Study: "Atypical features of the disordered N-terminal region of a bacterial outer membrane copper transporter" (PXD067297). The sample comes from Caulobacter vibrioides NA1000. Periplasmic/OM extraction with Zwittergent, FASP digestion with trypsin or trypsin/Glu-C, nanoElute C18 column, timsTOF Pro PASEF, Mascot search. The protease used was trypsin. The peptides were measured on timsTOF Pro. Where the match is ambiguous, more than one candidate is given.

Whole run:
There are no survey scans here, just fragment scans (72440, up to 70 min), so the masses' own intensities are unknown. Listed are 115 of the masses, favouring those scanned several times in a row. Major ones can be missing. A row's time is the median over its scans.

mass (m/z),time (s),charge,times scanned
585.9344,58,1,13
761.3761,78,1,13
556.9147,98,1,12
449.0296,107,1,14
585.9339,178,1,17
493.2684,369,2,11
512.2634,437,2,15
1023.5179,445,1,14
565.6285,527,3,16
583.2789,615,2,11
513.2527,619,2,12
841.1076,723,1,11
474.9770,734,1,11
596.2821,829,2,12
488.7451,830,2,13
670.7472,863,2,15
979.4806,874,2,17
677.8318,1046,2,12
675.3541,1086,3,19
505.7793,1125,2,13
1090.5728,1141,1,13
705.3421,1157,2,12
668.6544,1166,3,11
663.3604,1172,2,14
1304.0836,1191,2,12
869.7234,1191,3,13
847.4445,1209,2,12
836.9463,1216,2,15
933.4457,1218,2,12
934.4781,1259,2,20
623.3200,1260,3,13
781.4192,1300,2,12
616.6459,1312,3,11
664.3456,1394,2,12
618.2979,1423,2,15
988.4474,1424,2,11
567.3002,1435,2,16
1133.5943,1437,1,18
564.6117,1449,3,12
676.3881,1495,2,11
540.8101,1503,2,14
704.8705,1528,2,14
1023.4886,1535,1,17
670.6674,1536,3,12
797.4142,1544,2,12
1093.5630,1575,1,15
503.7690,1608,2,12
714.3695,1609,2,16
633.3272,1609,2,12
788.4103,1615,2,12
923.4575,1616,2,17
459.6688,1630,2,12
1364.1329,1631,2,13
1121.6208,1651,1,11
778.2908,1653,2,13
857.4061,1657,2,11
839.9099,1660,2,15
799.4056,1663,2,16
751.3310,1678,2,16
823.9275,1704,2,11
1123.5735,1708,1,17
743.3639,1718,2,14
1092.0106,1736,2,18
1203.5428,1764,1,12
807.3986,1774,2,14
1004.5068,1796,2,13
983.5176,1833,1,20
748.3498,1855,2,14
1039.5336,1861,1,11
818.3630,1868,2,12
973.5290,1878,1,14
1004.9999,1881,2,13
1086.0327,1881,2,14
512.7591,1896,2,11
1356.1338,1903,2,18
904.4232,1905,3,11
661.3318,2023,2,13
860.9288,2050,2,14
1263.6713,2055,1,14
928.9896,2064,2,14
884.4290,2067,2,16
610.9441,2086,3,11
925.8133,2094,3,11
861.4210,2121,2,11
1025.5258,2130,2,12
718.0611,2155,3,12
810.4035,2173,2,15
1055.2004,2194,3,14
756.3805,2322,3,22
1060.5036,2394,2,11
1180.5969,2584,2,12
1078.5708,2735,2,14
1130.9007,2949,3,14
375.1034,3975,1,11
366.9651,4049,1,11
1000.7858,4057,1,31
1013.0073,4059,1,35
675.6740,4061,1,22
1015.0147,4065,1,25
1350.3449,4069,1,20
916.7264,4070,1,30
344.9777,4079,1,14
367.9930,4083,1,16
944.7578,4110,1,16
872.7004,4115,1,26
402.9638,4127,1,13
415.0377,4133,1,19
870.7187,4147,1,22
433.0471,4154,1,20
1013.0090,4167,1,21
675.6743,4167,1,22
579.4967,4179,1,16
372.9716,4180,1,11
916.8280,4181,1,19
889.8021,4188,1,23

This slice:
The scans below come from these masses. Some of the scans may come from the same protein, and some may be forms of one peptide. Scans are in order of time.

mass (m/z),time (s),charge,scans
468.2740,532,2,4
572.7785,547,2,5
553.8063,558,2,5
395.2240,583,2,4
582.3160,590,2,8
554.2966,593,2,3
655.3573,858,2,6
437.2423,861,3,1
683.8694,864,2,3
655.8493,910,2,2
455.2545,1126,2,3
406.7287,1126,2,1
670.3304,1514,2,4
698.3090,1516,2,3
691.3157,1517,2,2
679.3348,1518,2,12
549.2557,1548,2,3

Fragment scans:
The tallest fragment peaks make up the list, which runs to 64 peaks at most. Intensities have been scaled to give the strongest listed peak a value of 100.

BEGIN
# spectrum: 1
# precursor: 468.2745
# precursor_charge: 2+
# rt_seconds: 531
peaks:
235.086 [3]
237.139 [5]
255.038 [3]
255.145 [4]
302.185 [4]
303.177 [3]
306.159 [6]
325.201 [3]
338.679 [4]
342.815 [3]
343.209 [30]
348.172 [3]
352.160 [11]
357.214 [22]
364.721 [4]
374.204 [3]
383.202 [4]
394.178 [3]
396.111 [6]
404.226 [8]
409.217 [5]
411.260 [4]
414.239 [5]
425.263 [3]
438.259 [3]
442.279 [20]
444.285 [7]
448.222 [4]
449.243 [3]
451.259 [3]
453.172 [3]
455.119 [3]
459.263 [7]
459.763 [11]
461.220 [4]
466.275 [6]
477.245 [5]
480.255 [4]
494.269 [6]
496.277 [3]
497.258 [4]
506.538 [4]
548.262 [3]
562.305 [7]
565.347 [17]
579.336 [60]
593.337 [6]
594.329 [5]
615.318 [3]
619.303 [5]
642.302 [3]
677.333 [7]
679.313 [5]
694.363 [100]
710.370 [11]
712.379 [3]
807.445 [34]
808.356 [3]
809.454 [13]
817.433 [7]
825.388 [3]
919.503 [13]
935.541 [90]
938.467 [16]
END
Peptide call: KIDHVPAR (confidence 99%)
From: TonB-dependent receptor (CCNA_01859, A0A0H3C8C8)
Marked peaks:
ion	m/z
y6-H2O++	338.68
y3+	343.21
int(DHV)	352.16
b3+	357.21
y7++	404.23
y4+	442.28
precursor-H2O++	459.26
precursor-NH3++	459.76
a4+	466.28
b4-NH3+	477.25
b4+	494.27
y5-NH3+	562.31
a5+	565.35
y5+	579.34
b5+	593.34
y6-NH3+	677.33
y6+	694.36
y7+	807.45
precursor+	935.54

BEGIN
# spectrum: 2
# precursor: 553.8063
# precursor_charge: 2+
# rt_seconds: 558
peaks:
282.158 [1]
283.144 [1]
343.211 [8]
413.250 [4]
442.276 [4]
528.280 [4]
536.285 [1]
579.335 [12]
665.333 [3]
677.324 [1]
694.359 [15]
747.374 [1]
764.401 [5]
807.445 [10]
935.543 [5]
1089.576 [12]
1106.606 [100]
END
Against scan 1, this peptide measures about 171.06 Da heavier. Shared peaks include scan 1's y3+, y4+, y5+, y6+ and y7+. Shifted by that mass: scan 1's b3+ to 528.28 (b5+ here), b4+ to 665.33 (b6+ here), b5+ to 764.40 (b7+ here).
Peptide call: GNKIDHVPAR (confidence 99%)
From: TonB-dependent receptor (CCNA_01859, A0A0H3C8C8)
Marked peaks:
ion	m/z
b3-H2O+	282.16
b3-NH3+	283.14
y3+	343.21
b4+	413.25
y4+	442.28
b5+	528.28
y5+	579.34
b6+	665.33
y6-NH3+	677.32
y6+	694.36
b7-NH3+	747.37
b7+	764.40
y7+	807.45
y8+	935.54
precursor+	1106.61

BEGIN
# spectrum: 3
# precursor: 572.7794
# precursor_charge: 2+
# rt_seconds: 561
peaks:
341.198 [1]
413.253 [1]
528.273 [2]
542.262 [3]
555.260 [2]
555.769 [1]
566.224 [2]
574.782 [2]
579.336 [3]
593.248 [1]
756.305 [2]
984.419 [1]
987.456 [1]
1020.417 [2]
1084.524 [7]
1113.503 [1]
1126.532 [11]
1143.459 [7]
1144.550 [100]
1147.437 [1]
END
Peptide call: GNKIDHVPAR and a calcium ion in place of two protons (+37.947 Da), position not fixed by the fragments (confidence 40%)
From: TonB-dependent receptor (CCNA_01859, A0A0H3C8C8), if the peptide is right
Marked peaks:
ion	m/z
b4+	413.25
b5+	566.22
y5+	579.34
precursor+	1144.55

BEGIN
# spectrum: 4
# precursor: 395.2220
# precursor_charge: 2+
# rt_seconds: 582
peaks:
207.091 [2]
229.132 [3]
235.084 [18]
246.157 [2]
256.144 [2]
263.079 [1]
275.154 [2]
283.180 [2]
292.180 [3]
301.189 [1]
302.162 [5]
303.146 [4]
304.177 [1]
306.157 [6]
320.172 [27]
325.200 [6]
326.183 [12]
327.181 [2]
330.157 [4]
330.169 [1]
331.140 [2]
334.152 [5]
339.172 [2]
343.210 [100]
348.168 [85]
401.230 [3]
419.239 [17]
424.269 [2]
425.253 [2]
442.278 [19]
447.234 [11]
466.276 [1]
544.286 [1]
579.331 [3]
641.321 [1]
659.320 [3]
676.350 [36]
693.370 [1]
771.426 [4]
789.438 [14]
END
Compared with scan 1, the neutral mass is about 146.11 Da lighter. Recurring here: that scan's y3+, y4+ and y5+. Shifted by that mass: scan 1's b4+ to 348.17 (b3+ here), b5+ to 447.23 (b4+ here).
Peptide call: ID[Dehydrated]HVPAR (confidence 90%)
From: TonB-dependent receptor (CCNA_01859, A0A0H3C8C8)
Marked peaks:
ion	m/z
y2-NH3+	229.13
int(D[Dehydrated]H)	235.08
y2+	246.16
a3+	320.17
y3-H2O+	325.20
y3-NH3+	326.18
b3-H2O+	330.16
y6-NH3++	330.17
int(D[Dehydrated]HV)	334.15
y3+	343.21
b3+	348.17
a4+	419.24
y4-H2O+	424.27
y4-NH3+	425.25
y4+	442.28
b4+	447.23
b5+	544.29
y5+	579.33
y6-NH3+	659.32
y6+	676.35
precursor+	789.44

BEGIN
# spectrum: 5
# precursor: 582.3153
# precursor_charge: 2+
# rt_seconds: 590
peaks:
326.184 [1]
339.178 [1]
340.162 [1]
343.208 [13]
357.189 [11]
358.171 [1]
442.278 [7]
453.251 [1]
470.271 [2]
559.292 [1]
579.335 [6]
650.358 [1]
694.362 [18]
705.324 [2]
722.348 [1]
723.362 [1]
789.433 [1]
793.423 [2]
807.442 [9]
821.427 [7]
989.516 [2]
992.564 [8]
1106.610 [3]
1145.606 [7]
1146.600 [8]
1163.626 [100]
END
Relative to scan 2, this peptide measures about 57.02 Da heavier. The peaks in common include scan 2's y3+, y4+, y5+, y6+ and y7+. Shifted by that mass: scan 2's b4+ to 470.27, b7+ to 821.43, y8+ to 992.56.
Peptide call: GNK[Carbamidomethyl]IDHVPAR (confidence 90%)
From: TonB-dependent receptor (CCNA_01859, A0A0H3C8C8)
Marked peaks:
ion	m/z
y3-NH3+	326.18
b3-H2O+	339.18
b3-NH3+	340.16
y3+	343.21
b3+	357.19
y4+	442.28
b4+	470.27
y5+	579.34
y6+	694.36
b6-NH3+	705.32
y7-H2O+	789.43
y7+	807.44
b7+	821.43
b9+	989.52
y8+	992.56
y9+	1106.61
precursor+	1163.63

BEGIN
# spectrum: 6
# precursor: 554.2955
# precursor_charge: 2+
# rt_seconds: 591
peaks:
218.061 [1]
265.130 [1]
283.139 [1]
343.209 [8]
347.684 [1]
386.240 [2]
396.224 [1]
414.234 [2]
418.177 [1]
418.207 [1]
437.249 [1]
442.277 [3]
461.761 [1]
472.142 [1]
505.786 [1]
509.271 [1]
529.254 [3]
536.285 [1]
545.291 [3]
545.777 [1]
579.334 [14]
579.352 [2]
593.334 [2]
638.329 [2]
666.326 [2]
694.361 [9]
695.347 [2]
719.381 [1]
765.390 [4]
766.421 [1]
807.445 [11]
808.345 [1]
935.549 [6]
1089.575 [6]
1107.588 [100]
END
Relative to scan 2, the neutral mass is about 0.98 Da heavier. Recurring here: scan 2's y3+, y4+, y5+, y6+, y7+ and y8+. Moved by the same mass: that scan's b4+ to 414.23, b5+ to 529.25, b6+ to 666.33, b7+ to 765.39.
Peptide call: GN[Deamidated]KIDHVPAR (confidence 95%)
From: TonB-dependent receptor (CCNA_01859, A0A0H3C8C8)
Marked peaks:
ion	m/z
b5++	265.13
b3-H2O+	283.14
y3+	343.21
y6++	347.68
a4+	386.24
b4-H2O+	396.22
b4+	414.23
y4+	442.28
b5+	529.25
precursor-H2O++	545.29
precursor-NH3++	545.78
y5+	579.33
a6+	638.33
b6+	666.33
y6+	694.36
b7+	765.39
y7+	807.45
y8+	935.55
precursor+	1107.59

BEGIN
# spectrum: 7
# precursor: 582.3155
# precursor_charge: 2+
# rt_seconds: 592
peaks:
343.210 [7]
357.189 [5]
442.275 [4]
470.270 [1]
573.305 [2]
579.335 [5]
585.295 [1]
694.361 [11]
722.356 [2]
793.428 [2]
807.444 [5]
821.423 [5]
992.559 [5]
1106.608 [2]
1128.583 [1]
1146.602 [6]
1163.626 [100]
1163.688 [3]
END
The same precursor as scan 5 and at about the same time. The peaks in common include that scan's b7+, y3+, y4+, y5+, y6+, y7+, y8+ and y9+.
Peptide call: GNK[Carbamidomethyl]IDHVPAR (confidence 90%)
From: TonB-dependent receptor (CCNA_01859, A0A0H3C8C8)
Marked peaks:
ion	m/z
y3+	343.21
b3+	357.19
y4+	442.28
b4+	470.27
precursor-H2O++	573.31
y5+	579.34
b5+	585.30
y6+	694.36
b6+	722.36
a7+	793.43
y7+	807.44
b7+	821.42
y8+	992.56
y9+	1106.61
precursor+	1163.63

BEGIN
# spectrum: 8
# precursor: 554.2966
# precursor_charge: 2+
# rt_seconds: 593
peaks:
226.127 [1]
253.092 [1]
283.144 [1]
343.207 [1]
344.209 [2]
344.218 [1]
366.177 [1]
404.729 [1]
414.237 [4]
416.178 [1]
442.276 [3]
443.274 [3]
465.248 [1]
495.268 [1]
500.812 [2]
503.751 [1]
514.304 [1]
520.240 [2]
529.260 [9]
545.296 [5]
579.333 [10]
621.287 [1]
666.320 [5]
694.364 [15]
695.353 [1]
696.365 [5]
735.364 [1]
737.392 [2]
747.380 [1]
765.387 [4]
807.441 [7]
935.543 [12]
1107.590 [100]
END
The same precursor as scan 6 and at about the same time. Recurring here: that scan's b6+, b7+, y3+, y4+, y5+, y6+, y7+ and y8+.
Peptide call: GN[Deamidated]KIDHVPAR (confidence 95%)
From: TonB-dependent receptor (CCNA_01859, A0A0H3C8C8)
Marked peaks:
ion	m/z
b3-H2O+	283.14
y3+	343.21
int(IDH)	366.18
b4+	414.24
y4+	442.28
b5+	529.26
precursor-H2O++	545.30
y5+	579.33
b6+	666.32
y6+	694.36
a7+	737.39
b7-H2O+	747.38
b7+	765.39
y7+	807.44
y8+	935.54
precursor+	1107.59

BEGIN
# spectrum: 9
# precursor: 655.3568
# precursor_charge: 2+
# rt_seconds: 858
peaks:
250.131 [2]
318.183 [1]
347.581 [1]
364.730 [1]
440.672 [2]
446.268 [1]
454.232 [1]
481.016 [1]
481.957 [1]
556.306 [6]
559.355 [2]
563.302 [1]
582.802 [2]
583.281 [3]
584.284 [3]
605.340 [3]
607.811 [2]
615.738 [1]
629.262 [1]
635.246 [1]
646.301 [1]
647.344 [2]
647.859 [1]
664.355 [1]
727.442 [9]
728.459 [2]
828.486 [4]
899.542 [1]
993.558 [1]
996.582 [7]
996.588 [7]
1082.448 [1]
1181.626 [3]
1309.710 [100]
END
Peptide call: TPDPATPALKGNK (confidence 99%)
From: TonB-dependent receptor (CCNA_01859, A0A0H3C8C8)
Marked peaks:
ion	m/z
y3+	318.18
y4+	446.27
y11++	556.31
y5+	559.36
b6+	583.28
y7+	727.44
y8+	828.49
y9+	899.54
y10+	996.58
precursor+	1309.71

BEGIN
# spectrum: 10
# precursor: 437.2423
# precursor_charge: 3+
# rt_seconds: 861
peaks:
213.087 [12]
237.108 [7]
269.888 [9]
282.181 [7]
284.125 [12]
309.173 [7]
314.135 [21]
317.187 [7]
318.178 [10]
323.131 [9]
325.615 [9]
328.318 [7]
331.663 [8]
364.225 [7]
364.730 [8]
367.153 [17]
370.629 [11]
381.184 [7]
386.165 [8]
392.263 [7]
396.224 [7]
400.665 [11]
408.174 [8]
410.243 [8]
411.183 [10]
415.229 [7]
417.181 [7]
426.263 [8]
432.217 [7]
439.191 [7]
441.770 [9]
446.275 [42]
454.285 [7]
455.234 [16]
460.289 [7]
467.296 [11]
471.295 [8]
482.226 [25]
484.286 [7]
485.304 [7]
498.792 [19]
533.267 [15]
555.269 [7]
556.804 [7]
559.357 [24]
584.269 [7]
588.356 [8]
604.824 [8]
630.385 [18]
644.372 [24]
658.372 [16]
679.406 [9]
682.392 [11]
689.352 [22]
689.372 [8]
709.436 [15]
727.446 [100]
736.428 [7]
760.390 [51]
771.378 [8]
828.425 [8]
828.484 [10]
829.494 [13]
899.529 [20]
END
The same neutral mass as scan 9, in a different charge state and at about the same time. Shared peaks include scan 9's y3+, y4+, y5+, y7+, y8+ and y9+.
Peptide call: TPDPATPALKGNK (confidence 99%)
From: TonB-dependent receptor (CCNA_01859, A0A0H3C8C8)
Marked peaks:
ion	m/z
int(PAL)	282.18
int(DPA)	284.13
b3+	314.14
y3+	318.18
y7++	364.23
b4+	411.18
y4+	446.28
int(PALKG)	467.30
b5+	482.23
y10++	498.79
y5+	559.36
y12++	604.82
y6+	630.39
y7+	727.45
y8+	828.48
y9+	899.53

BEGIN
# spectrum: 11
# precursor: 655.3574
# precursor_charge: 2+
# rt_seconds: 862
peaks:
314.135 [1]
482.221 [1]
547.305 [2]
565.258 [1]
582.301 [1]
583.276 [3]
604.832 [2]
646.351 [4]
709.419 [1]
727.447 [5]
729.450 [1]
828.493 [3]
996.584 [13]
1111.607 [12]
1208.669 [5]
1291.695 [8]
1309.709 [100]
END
The same precursor as scan 9 and at about the same time. The peaks in common include that scan's b6+, y7+, y8+ and y10+.
Peptide call: TPDPATPALKGNK (confidence 99%)
From: TonB-dependent receptor (CCNA_01859, A0A0H3C8C8)
Marked peaks:
ion	m/z
b3+	314.14
b5+	482.22
y11-H2O++	547.31
b6-H2O+	565.26
b12++	582.30
b6+	583.28
y12++	604.83
precursor-H2O++	646.35
y7+	727.45
y8+	828.49
y10+	996.58
y11+	1111.61
y12+	1208.67
precursor+	1309.71

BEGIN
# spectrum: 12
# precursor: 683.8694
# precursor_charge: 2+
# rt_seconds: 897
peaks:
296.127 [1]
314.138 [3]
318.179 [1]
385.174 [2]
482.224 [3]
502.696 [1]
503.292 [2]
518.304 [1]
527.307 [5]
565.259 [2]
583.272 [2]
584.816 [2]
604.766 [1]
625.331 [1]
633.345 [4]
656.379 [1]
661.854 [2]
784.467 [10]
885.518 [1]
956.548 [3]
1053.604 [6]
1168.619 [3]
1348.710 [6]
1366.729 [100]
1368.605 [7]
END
Against scan 10, the neutral mass is about 57.02 Da heavier. Recurring here: scan 10's b3+, b5+ and y3+. Shifted by that mass, divided by the ion's charge: that scan's y4+ to 503.29, y7+ to 784.47, y8+ to 885.52, y9+ to 956.55, y10++ to 527.31.
Peptide call: TPDPATPALK[Carbamidomethyl]GNK (confidence 70%)
From: TonB-dependent receptor (CCNA_01859, A0A0H3C8C8), if the peptide is right
Marked peaks:
ion	m/z
b3-H2O+	296.13
b3+	314.14
y3+	318.18
int(DPAT)	385.17
b5+	482.22
y4+	503.29
y10-H2O++	518.30
y10++	527.31
b6-H2O+	565.26
b6+	583.27
y11++	584.82
y12++	633.35
y7+	784.47
y8+	885.52
y9+	956.55
y10+	1053.60
y11+	1168.62
precursor+	1366.73

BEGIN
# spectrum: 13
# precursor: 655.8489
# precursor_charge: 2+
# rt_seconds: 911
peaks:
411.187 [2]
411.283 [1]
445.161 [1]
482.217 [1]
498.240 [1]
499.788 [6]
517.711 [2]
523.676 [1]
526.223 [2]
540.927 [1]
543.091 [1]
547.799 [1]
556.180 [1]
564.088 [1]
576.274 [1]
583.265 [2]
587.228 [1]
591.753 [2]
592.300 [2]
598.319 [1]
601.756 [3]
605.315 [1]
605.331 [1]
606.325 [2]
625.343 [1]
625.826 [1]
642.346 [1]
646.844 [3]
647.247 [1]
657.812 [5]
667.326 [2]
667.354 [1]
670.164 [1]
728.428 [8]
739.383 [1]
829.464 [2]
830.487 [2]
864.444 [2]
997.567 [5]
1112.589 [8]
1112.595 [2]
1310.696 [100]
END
Peptide call: not identified

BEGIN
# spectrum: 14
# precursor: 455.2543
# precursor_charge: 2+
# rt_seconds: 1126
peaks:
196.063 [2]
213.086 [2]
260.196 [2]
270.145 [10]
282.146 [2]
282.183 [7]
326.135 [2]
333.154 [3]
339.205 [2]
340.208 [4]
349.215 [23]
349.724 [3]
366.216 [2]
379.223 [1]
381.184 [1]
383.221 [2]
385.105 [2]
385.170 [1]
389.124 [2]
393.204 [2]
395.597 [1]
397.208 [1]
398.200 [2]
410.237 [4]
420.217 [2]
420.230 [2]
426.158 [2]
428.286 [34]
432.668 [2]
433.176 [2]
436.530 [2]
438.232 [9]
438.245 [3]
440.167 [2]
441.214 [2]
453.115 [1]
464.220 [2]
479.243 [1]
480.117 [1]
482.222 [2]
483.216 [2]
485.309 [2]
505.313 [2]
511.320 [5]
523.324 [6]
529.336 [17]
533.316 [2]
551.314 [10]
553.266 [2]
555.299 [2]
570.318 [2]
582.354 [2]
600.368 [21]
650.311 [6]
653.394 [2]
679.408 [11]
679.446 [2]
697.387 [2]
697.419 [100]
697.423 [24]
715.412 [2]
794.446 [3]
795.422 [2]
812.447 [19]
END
Peptide call: PDPATPALK (confidence 99%)
From: TonB-dependent receptor (CCNA_01859, A0A0H3C8C8)
Marked peaks:
ion	m/z
b2+	213.09
y2+	260.20
int(PAT)	270.15
a3+	282.15
int(PAL)	282.18
y7-H2O++	340.21
y7++	349.22
int(DPAT)	385.17
y4+	428.29
int(PATPA)	438.23
b5+	482.22
y5-H2O+	511.32
y5+	529.34
int(PATPAL)	551.31
y6-H2O+	582.35
y6+	600.37
b7+	650.31
y7-H2O+	679.41
y7+	697.42
y8-H2O+	794.45
y8-NH3+	795.42
y8+	812.45

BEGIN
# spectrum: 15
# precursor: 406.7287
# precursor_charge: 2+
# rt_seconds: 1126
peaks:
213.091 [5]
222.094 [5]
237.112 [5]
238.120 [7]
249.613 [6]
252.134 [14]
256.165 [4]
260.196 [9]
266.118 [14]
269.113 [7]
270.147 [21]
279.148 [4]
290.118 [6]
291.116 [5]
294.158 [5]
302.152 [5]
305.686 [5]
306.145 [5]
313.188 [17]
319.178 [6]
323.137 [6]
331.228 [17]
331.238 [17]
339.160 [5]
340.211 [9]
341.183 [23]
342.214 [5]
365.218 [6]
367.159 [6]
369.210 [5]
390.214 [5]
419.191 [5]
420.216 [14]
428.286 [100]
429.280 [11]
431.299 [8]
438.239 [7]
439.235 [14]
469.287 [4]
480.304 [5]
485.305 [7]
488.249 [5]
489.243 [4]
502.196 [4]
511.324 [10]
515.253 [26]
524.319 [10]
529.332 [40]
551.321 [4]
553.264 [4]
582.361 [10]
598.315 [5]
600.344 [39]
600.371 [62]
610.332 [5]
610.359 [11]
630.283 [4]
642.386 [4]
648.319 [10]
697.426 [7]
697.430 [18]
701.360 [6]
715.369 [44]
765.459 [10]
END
Compared with scan 14, the neutral mass is about 97.05 Da lighter. The peaks in common include scan 14's y2+, y4+, y5+, y6+ and y7+. Moved by the same mass: scan 14's b7+ to 553.26 (b6+ here).
Peptide call: DPATPALK (confidence 99%)
From: TonB-dependent receptor (CCNA_01859, A0A0H3C8C8)
Marked peaks:
ion	m/z
b2+	213.09
int(PAT-H2O)	252.13
y5-H2O++	256.17
y2+	260.20
b3-H2O+	266.12
int(PAT)	270.15
y3+	331.24
y7-H2O++	340.21
int(ATPA)	341.18
b4-H2O+	367.16
y4+	428.29
y5-H2O+	511.32
y5+	529.33
int(PATPAL)	551.32
b6+	553.26
y6-H2O+	582.36
y6+	600.37
y7+	697.43

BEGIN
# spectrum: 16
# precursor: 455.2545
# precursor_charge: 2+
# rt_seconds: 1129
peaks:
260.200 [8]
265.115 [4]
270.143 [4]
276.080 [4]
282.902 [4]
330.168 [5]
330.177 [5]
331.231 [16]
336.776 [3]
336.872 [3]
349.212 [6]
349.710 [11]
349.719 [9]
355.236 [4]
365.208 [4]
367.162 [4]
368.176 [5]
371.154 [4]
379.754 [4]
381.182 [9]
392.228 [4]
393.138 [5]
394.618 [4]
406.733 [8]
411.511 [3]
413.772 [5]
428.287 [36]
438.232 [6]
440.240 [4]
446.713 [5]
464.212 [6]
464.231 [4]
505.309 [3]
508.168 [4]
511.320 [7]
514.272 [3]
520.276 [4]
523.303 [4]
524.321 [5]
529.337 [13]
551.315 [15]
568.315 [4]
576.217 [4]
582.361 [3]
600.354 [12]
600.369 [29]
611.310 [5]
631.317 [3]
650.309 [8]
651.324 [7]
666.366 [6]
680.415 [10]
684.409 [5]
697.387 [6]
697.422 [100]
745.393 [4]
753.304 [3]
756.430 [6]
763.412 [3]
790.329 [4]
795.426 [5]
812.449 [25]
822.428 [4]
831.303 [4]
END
The same precursor as scan 14 and at about the same time. Shared peaks include that scan's b7+, y2+, y4+, y5+, y6+, y7+, y7++ and y8+.
Peptide call: PDPATPALK (confidence 99%)
From: TonB-dependent receptor (CCNA_01859, A0A0H3C8C8)
Marked peaks:
ion	m/z
y2+	260.20
int(PAT)	270.14
y3+	331.23
y7++	349.21
b4+	381.18
y8++	406.73
y4+	428.29
int(PATPA)	438.23
b5-H2O+	464.21
y5-H2O+	511.32
y5+	529.34
int(PATPAL)	551.32
y6-H2O+	582.36
y6+	600.37
b7+	650.31
y7+	697.42
b8-H2O+	745.39
b8+	763.41
y8-NH3+	795.43
y8+	812.45

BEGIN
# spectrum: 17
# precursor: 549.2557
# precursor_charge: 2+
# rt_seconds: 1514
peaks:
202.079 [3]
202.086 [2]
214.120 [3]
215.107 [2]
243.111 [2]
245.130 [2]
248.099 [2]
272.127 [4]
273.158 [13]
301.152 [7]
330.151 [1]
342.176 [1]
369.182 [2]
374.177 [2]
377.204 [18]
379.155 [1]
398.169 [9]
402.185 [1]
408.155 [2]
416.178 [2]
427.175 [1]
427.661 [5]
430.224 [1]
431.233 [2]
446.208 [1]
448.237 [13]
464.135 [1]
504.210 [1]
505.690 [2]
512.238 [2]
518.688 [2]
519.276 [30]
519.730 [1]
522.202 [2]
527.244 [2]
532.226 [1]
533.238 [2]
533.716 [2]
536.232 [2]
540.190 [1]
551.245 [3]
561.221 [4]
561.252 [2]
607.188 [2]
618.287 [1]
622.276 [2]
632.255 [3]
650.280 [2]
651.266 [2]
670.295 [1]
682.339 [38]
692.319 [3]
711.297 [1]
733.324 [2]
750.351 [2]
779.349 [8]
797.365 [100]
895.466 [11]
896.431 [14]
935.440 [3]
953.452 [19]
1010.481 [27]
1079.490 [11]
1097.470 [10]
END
Peptide call: SGGVDYAATEK (confidence 99%)
From: TonB-dependent receptor (CCNA_01859, A0A0H3C8C8)
Marked peaks:
ion	m/z
b3+	202.08
a4+	273.16
b4+	301.15
y3+	377.20
b5-H2O+	398.17
b5+	416.18
y4-H2O+	430.22
y4+	448.24
y5+	519.28
b6-H2O+	561.22
b7+	650.28
y6+	682.34
y7-H2O+	779.35
y7+	797.37
y8+	896.43
y9-H2O+	935.44
y9+	953.45
y10+	1010.48

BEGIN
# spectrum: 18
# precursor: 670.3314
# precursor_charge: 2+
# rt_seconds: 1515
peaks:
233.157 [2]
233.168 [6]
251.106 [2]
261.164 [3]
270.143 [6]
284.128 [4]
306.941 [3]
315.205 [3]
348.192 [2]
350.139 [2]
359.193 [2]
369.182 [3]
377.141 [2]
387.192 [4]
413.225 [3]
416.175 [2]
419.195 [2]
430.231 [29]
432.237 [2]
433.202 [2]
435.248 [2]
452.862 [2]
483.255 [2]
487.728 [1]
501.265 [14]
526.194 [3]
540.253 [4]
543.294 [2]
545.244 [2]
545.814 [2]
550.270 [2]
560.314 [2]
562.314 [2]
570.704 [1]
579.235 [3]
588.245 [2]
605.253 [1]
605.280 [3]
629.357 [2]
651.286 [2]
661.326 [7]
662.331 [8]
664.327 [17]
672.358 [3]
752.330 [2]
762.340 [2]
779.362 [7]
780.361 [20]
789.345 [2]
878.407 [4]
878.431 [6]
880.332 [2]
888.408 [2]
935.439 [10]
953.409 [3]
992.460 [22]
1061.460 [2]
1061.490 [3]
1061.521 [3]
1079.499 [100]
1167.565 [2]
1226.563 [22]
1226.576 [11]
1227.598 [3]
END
Peptide call: IFSGGVDYAAT[Dehydrated]EK (confidence 65%); else IFSGGVDYAATE[Dehydrated]K (confidence 25%)
Same sequence; the site is what is uncertain.
From: TonB-dependent receptor (CCNA_01859, A0A0H3C8C8)
Marked peaks, taking the likeliest candidate:
ion	m/z
a2+	233.17
b2+	261.16
b3+	348.19
y3+	359.19
y4+	430.23
y5-H2O+	483.26
y10-H2O++	487.73
y5+	501.27
y11++	540.25
b6-H2O+	543.29
y12-NH3++	605.28
precursor-H2O++	661.33
y6+	664.33
y7-NH3+	762.34
y7+	779.36
y8+	878.43
y9+	935.44
y10+	992.46
y11-H2O+	1061.49
y11+	1079.50
y12+	1226.56

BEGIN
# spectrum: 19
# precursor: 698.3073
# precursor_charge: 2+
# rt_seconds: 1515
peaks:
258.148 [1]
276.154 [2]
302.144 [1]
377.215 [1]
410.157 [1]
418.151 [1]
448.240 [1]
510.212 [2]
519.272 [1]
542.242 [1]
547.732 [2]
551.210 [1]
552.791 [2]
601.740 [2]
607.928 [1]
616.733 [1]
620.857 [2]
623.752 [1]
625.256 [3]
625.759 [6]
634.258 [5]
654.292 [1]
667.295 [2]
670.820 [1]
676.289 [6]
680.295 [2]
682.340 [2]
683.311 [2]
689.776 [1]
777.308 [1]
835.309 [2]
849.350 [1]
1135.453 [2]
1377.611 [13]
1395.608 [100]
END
Peptide call: IFSGGVDYAATEK + a calcium ion in place of two protons (+37.947 Da) (site open) (confidence 40%)
From: TonB-dependent receptor (CCNA_01859, A0A0H3C8C8), if the peptide is right
Marked peaks:
ion	m/z
y2-H2O+	258.15
y2+	276.15
y4+	448.24
y5+	519.27
y6+	682.34
y7+	835.31
y11+	1135.45
precursor+	1395.61

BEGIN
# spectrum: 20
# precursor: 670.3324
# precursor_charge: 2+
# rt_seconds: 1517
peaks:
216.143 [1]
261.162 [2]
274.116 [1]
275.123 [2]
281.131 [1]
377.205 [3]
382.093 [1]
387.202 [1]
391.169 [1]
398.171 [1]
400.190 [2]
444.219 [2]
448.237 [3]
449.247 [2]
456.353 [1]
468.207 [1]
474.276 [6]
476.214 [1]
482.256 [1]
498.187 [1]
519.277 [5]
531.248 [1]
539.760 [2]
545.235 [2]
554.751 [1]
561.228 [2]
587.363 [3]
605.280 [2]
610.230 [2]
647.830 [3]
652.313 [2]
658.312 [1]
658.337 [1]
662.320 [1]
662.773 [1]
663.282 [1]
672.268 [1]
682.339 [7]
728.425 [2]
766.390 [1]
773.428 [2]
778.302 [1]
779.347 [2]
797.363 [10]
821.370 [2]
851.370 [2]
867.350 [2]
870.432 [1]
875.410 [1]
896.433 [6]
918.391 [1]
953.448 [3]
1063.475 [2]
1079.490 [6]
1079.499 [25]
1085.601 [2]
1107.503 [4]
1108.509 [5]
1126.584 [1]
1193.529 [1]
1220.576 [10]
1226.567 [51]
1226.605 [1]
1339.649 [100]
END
Relative to scan 17, the neutral mass is about 242.15 Da heavier. Recurring here: scan 17's y3+, y4+, y5+, y6+, y7+, y8+ and y9+.
Peptide call: IFS[Dehydrated]GGVDYAATEK (confidence 90%)
From: TonB-dependent receptor (CCNA_01859, A0A0H3C8C8)
Marked peaks:
ion	m/z
b2+	261.16
int(FS[Dehydrated]G)	274.12
y3+	377.21
b4+	387.20
b5+	444.22
y4+	448.24
y5+	519.28
y11-H2O++	531.25
y12-NH3++	605.28
b7+	658.31
y6+	682.34
y7-H2O+	779.35
y7+	797.36
b8+	821.37
y8+	896.43
y9+	953.45
y11+	1079.50
b12+	1193.53
y12+	1226.57
precursor+	1339.65

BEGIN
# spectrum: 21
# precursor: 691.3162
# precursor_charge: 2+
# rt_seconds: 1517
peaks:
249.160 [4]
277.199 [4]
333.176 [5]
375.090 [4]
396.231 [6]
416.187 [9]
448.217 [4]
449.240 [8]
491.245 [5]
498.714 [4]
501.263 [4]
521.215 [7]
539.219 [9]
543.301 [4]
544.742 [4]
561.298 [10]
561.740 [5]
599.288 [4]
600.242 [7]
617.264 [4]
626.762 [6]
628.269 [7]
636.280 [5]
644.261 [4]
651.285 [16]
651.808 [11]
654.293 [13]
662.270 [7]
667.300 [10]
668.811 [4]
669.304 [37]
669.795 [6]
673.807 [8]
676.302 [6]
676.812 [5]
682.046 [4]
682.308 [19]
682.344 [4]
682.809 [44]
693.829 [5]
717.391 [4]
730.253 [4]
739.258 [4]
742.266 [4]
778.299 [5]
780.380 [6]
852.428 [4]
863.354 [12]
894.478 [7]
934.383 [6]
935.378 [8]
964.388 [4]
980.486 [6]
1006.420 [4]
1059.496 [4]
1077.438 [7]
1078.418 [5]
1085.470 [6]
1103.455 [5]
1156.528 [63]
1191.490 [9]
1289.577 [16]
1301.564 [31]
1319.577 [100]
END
Peptide call: IFSGGVDYAATEK + an aluminium ion in place of three protons (+23.958 Da) (site open) (confidence 30%)
From: TonB-dependent receptor (CCNA_01859, A0A0H3C8C8), if the peptide is right
Marked peaks:
ion	m/z
y5-H2O+	501.26
b6-H2O+	543.30
b6+	561.30
precursor-H2O++	682.31
y6+	682.34
precursor-NH3++	682.81
b8+	863.35
b9+	934.38
y11-H2O+	1103.46

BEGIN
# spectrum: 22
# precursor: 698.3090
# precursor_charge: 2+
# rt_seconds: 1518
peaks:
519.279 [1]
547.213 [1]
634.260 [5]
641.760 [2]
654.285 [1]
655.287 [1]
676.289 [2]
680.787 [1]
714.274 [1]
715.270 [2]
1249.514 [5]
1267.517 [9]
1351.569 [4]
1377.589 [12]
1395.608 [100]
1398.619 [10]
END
Peptide call: IFSGGVDYAATEK with a calcium ion in place of two protons (+37.947 Da) (unlocalised) (confidence 40%)
From: TonB-dependent receptor (CCNA_01859, A0A0H3C8C8), if the peptide is right
Marked peaks:
ion	m/z
y5+	519.28
y12++	641.76
b7+	714.27
b12+	1249.51
precursor+	1395.61

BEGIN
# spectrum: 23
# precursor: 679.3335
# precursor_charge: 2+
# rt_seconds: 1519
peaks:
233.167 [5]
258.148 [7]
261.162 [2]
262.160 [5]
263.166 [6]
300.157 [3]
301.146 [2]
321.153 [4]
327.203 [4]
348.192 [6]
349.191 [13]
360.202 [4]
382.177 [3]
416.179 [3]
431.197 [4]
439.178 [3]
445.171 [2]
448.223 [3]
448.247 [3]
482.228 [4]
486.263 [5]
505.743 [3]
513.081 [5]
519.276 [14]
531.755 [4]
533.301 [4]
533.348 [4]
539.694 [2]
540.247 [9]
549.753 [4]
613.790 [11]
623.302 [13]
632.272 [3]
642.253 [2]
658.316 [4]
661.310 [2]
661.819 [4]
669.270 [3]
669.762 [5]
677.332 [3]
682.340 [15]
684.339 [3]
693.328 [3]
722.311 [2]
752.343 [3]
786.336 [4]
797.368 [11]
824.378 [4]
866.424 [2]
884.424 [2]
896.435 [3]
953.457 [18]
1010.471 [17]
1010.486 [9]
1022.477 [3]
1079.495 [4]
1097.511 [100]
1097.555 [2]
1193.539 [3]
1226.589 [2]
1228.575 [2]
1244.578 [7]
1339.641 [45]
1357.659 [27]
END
Against scan 20, this peptide measures about 18.00 Da heavier. Recurring here: that scan's b2+, y5+, y6+, y7+, y8+ and y9+. Shifted by that mass: scan 20's y11+ to 1097.51, y12+ to 1244.58.
Peptide call: IFSGGVDYAATEK (confidence 99%)
From: TonB-dependent receptor (CCNA_01859, A0A0H3C8C8)
Marked peaks:
ion	m/z
a2+	233.17
y2-H2O+	258.15
b2+	261.16
b3+	348.19
y10++	505.74
y5+	519.28
y12-H2O++	613.79
b7-H2O+	658.32
y6+	682.34
y7+	797.37
y8+	896.44
y9+	953.46
y10+	1010.49
y11-H2O+	1079.50
y11+	1097.51
b12-H2O+	1193.54
y12+	1244.58
precursor+	1357.66

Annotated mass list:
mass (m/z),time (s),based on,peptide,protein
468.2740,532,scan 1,KIDHVPAR,TonB-dependent receptor (A0A0H3C8C8)
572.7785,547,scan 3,GNKIDHVPAR with a calcium ion in place of two protons (+37.947 Da); the site is not settled (only a guess),"TonB-dependent receptor (A0A0H3C8C8), if the peptide is right"
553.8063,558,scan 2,GNKIDHVPAR,TonB-dependent receptor (A0A0H3C8C8)
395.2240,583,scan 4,ID[Dehydrated]HVPAR,TonB-dependent receptor (A0A0H3C8C8)
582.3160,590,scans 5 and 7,GNK[Carbamidomethyl]IDHVPAR,TonB-dependent receptor (A0A0H3C8C8)
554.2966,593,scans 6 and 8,GN[Deamidated]KIDHVPAR,TonB-dependent receptor (A0A0H3C8C8)
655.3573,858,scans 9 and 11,TPDPATPALKGNK,TonB-dependent receptor (A0A0H3C8C8)
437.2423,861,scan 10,TPDPATPALKGNK,TonB-dependent receptor (A0A0H3C8C8)
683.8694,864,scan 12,TPDPATPALK[Carbamidomethyl]GNK (uncertain),"TonB-dependent receptor (A0A0H3C8C8), if the peptide is right"
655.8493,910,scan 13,no label,-
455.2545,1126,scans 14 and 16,PDPATPALK,TonB-dependent receptor (A0A0H3C8C8)
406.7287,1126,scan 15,DPATPALK,TonB-dependent receptor (A0A0H3C8C8)
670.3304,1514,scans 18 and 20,IFS[Dehydrated]GGVDYAATEK,TonB-dependent receptor (A0A0H3C8C8)
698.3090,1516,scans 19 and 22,IFSGGVDYAATEK with a calcium ion in place of two protons (+37.947 Da); the site is not settled (only a guess),"TonB-dependent receptor (A0A0H3C8C8), if the peptide is right"
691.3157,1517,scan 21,IFSGGVDYAATEK + an aluminium ion in place of three protons (+23.958 Da) (site open) (only a guess),"TonB-dependent receptor (A0A0H3C8C8), if the peptide is right"
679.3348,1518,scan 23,IFSGGVDYAATEK,TonB-dependent receptor (A0A0H3C8C8)
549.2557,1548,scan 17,SGGVDYAATEK,TonB-dependent receptor (A0A0H3C8C8)

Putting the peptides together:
- Scans 1, 2, 4, 5, 6, 7, 8, 9, 10, 11, 14, 15, 16, 17, 18, 20 and 23: 8 peptides of TonB-dependent receptor (CCNA_01859, A0A0H3C8C8). These scans cover residues 561-593 of its 677 residues. Scans 3, 12, 19, 21 and 22 may belong here too.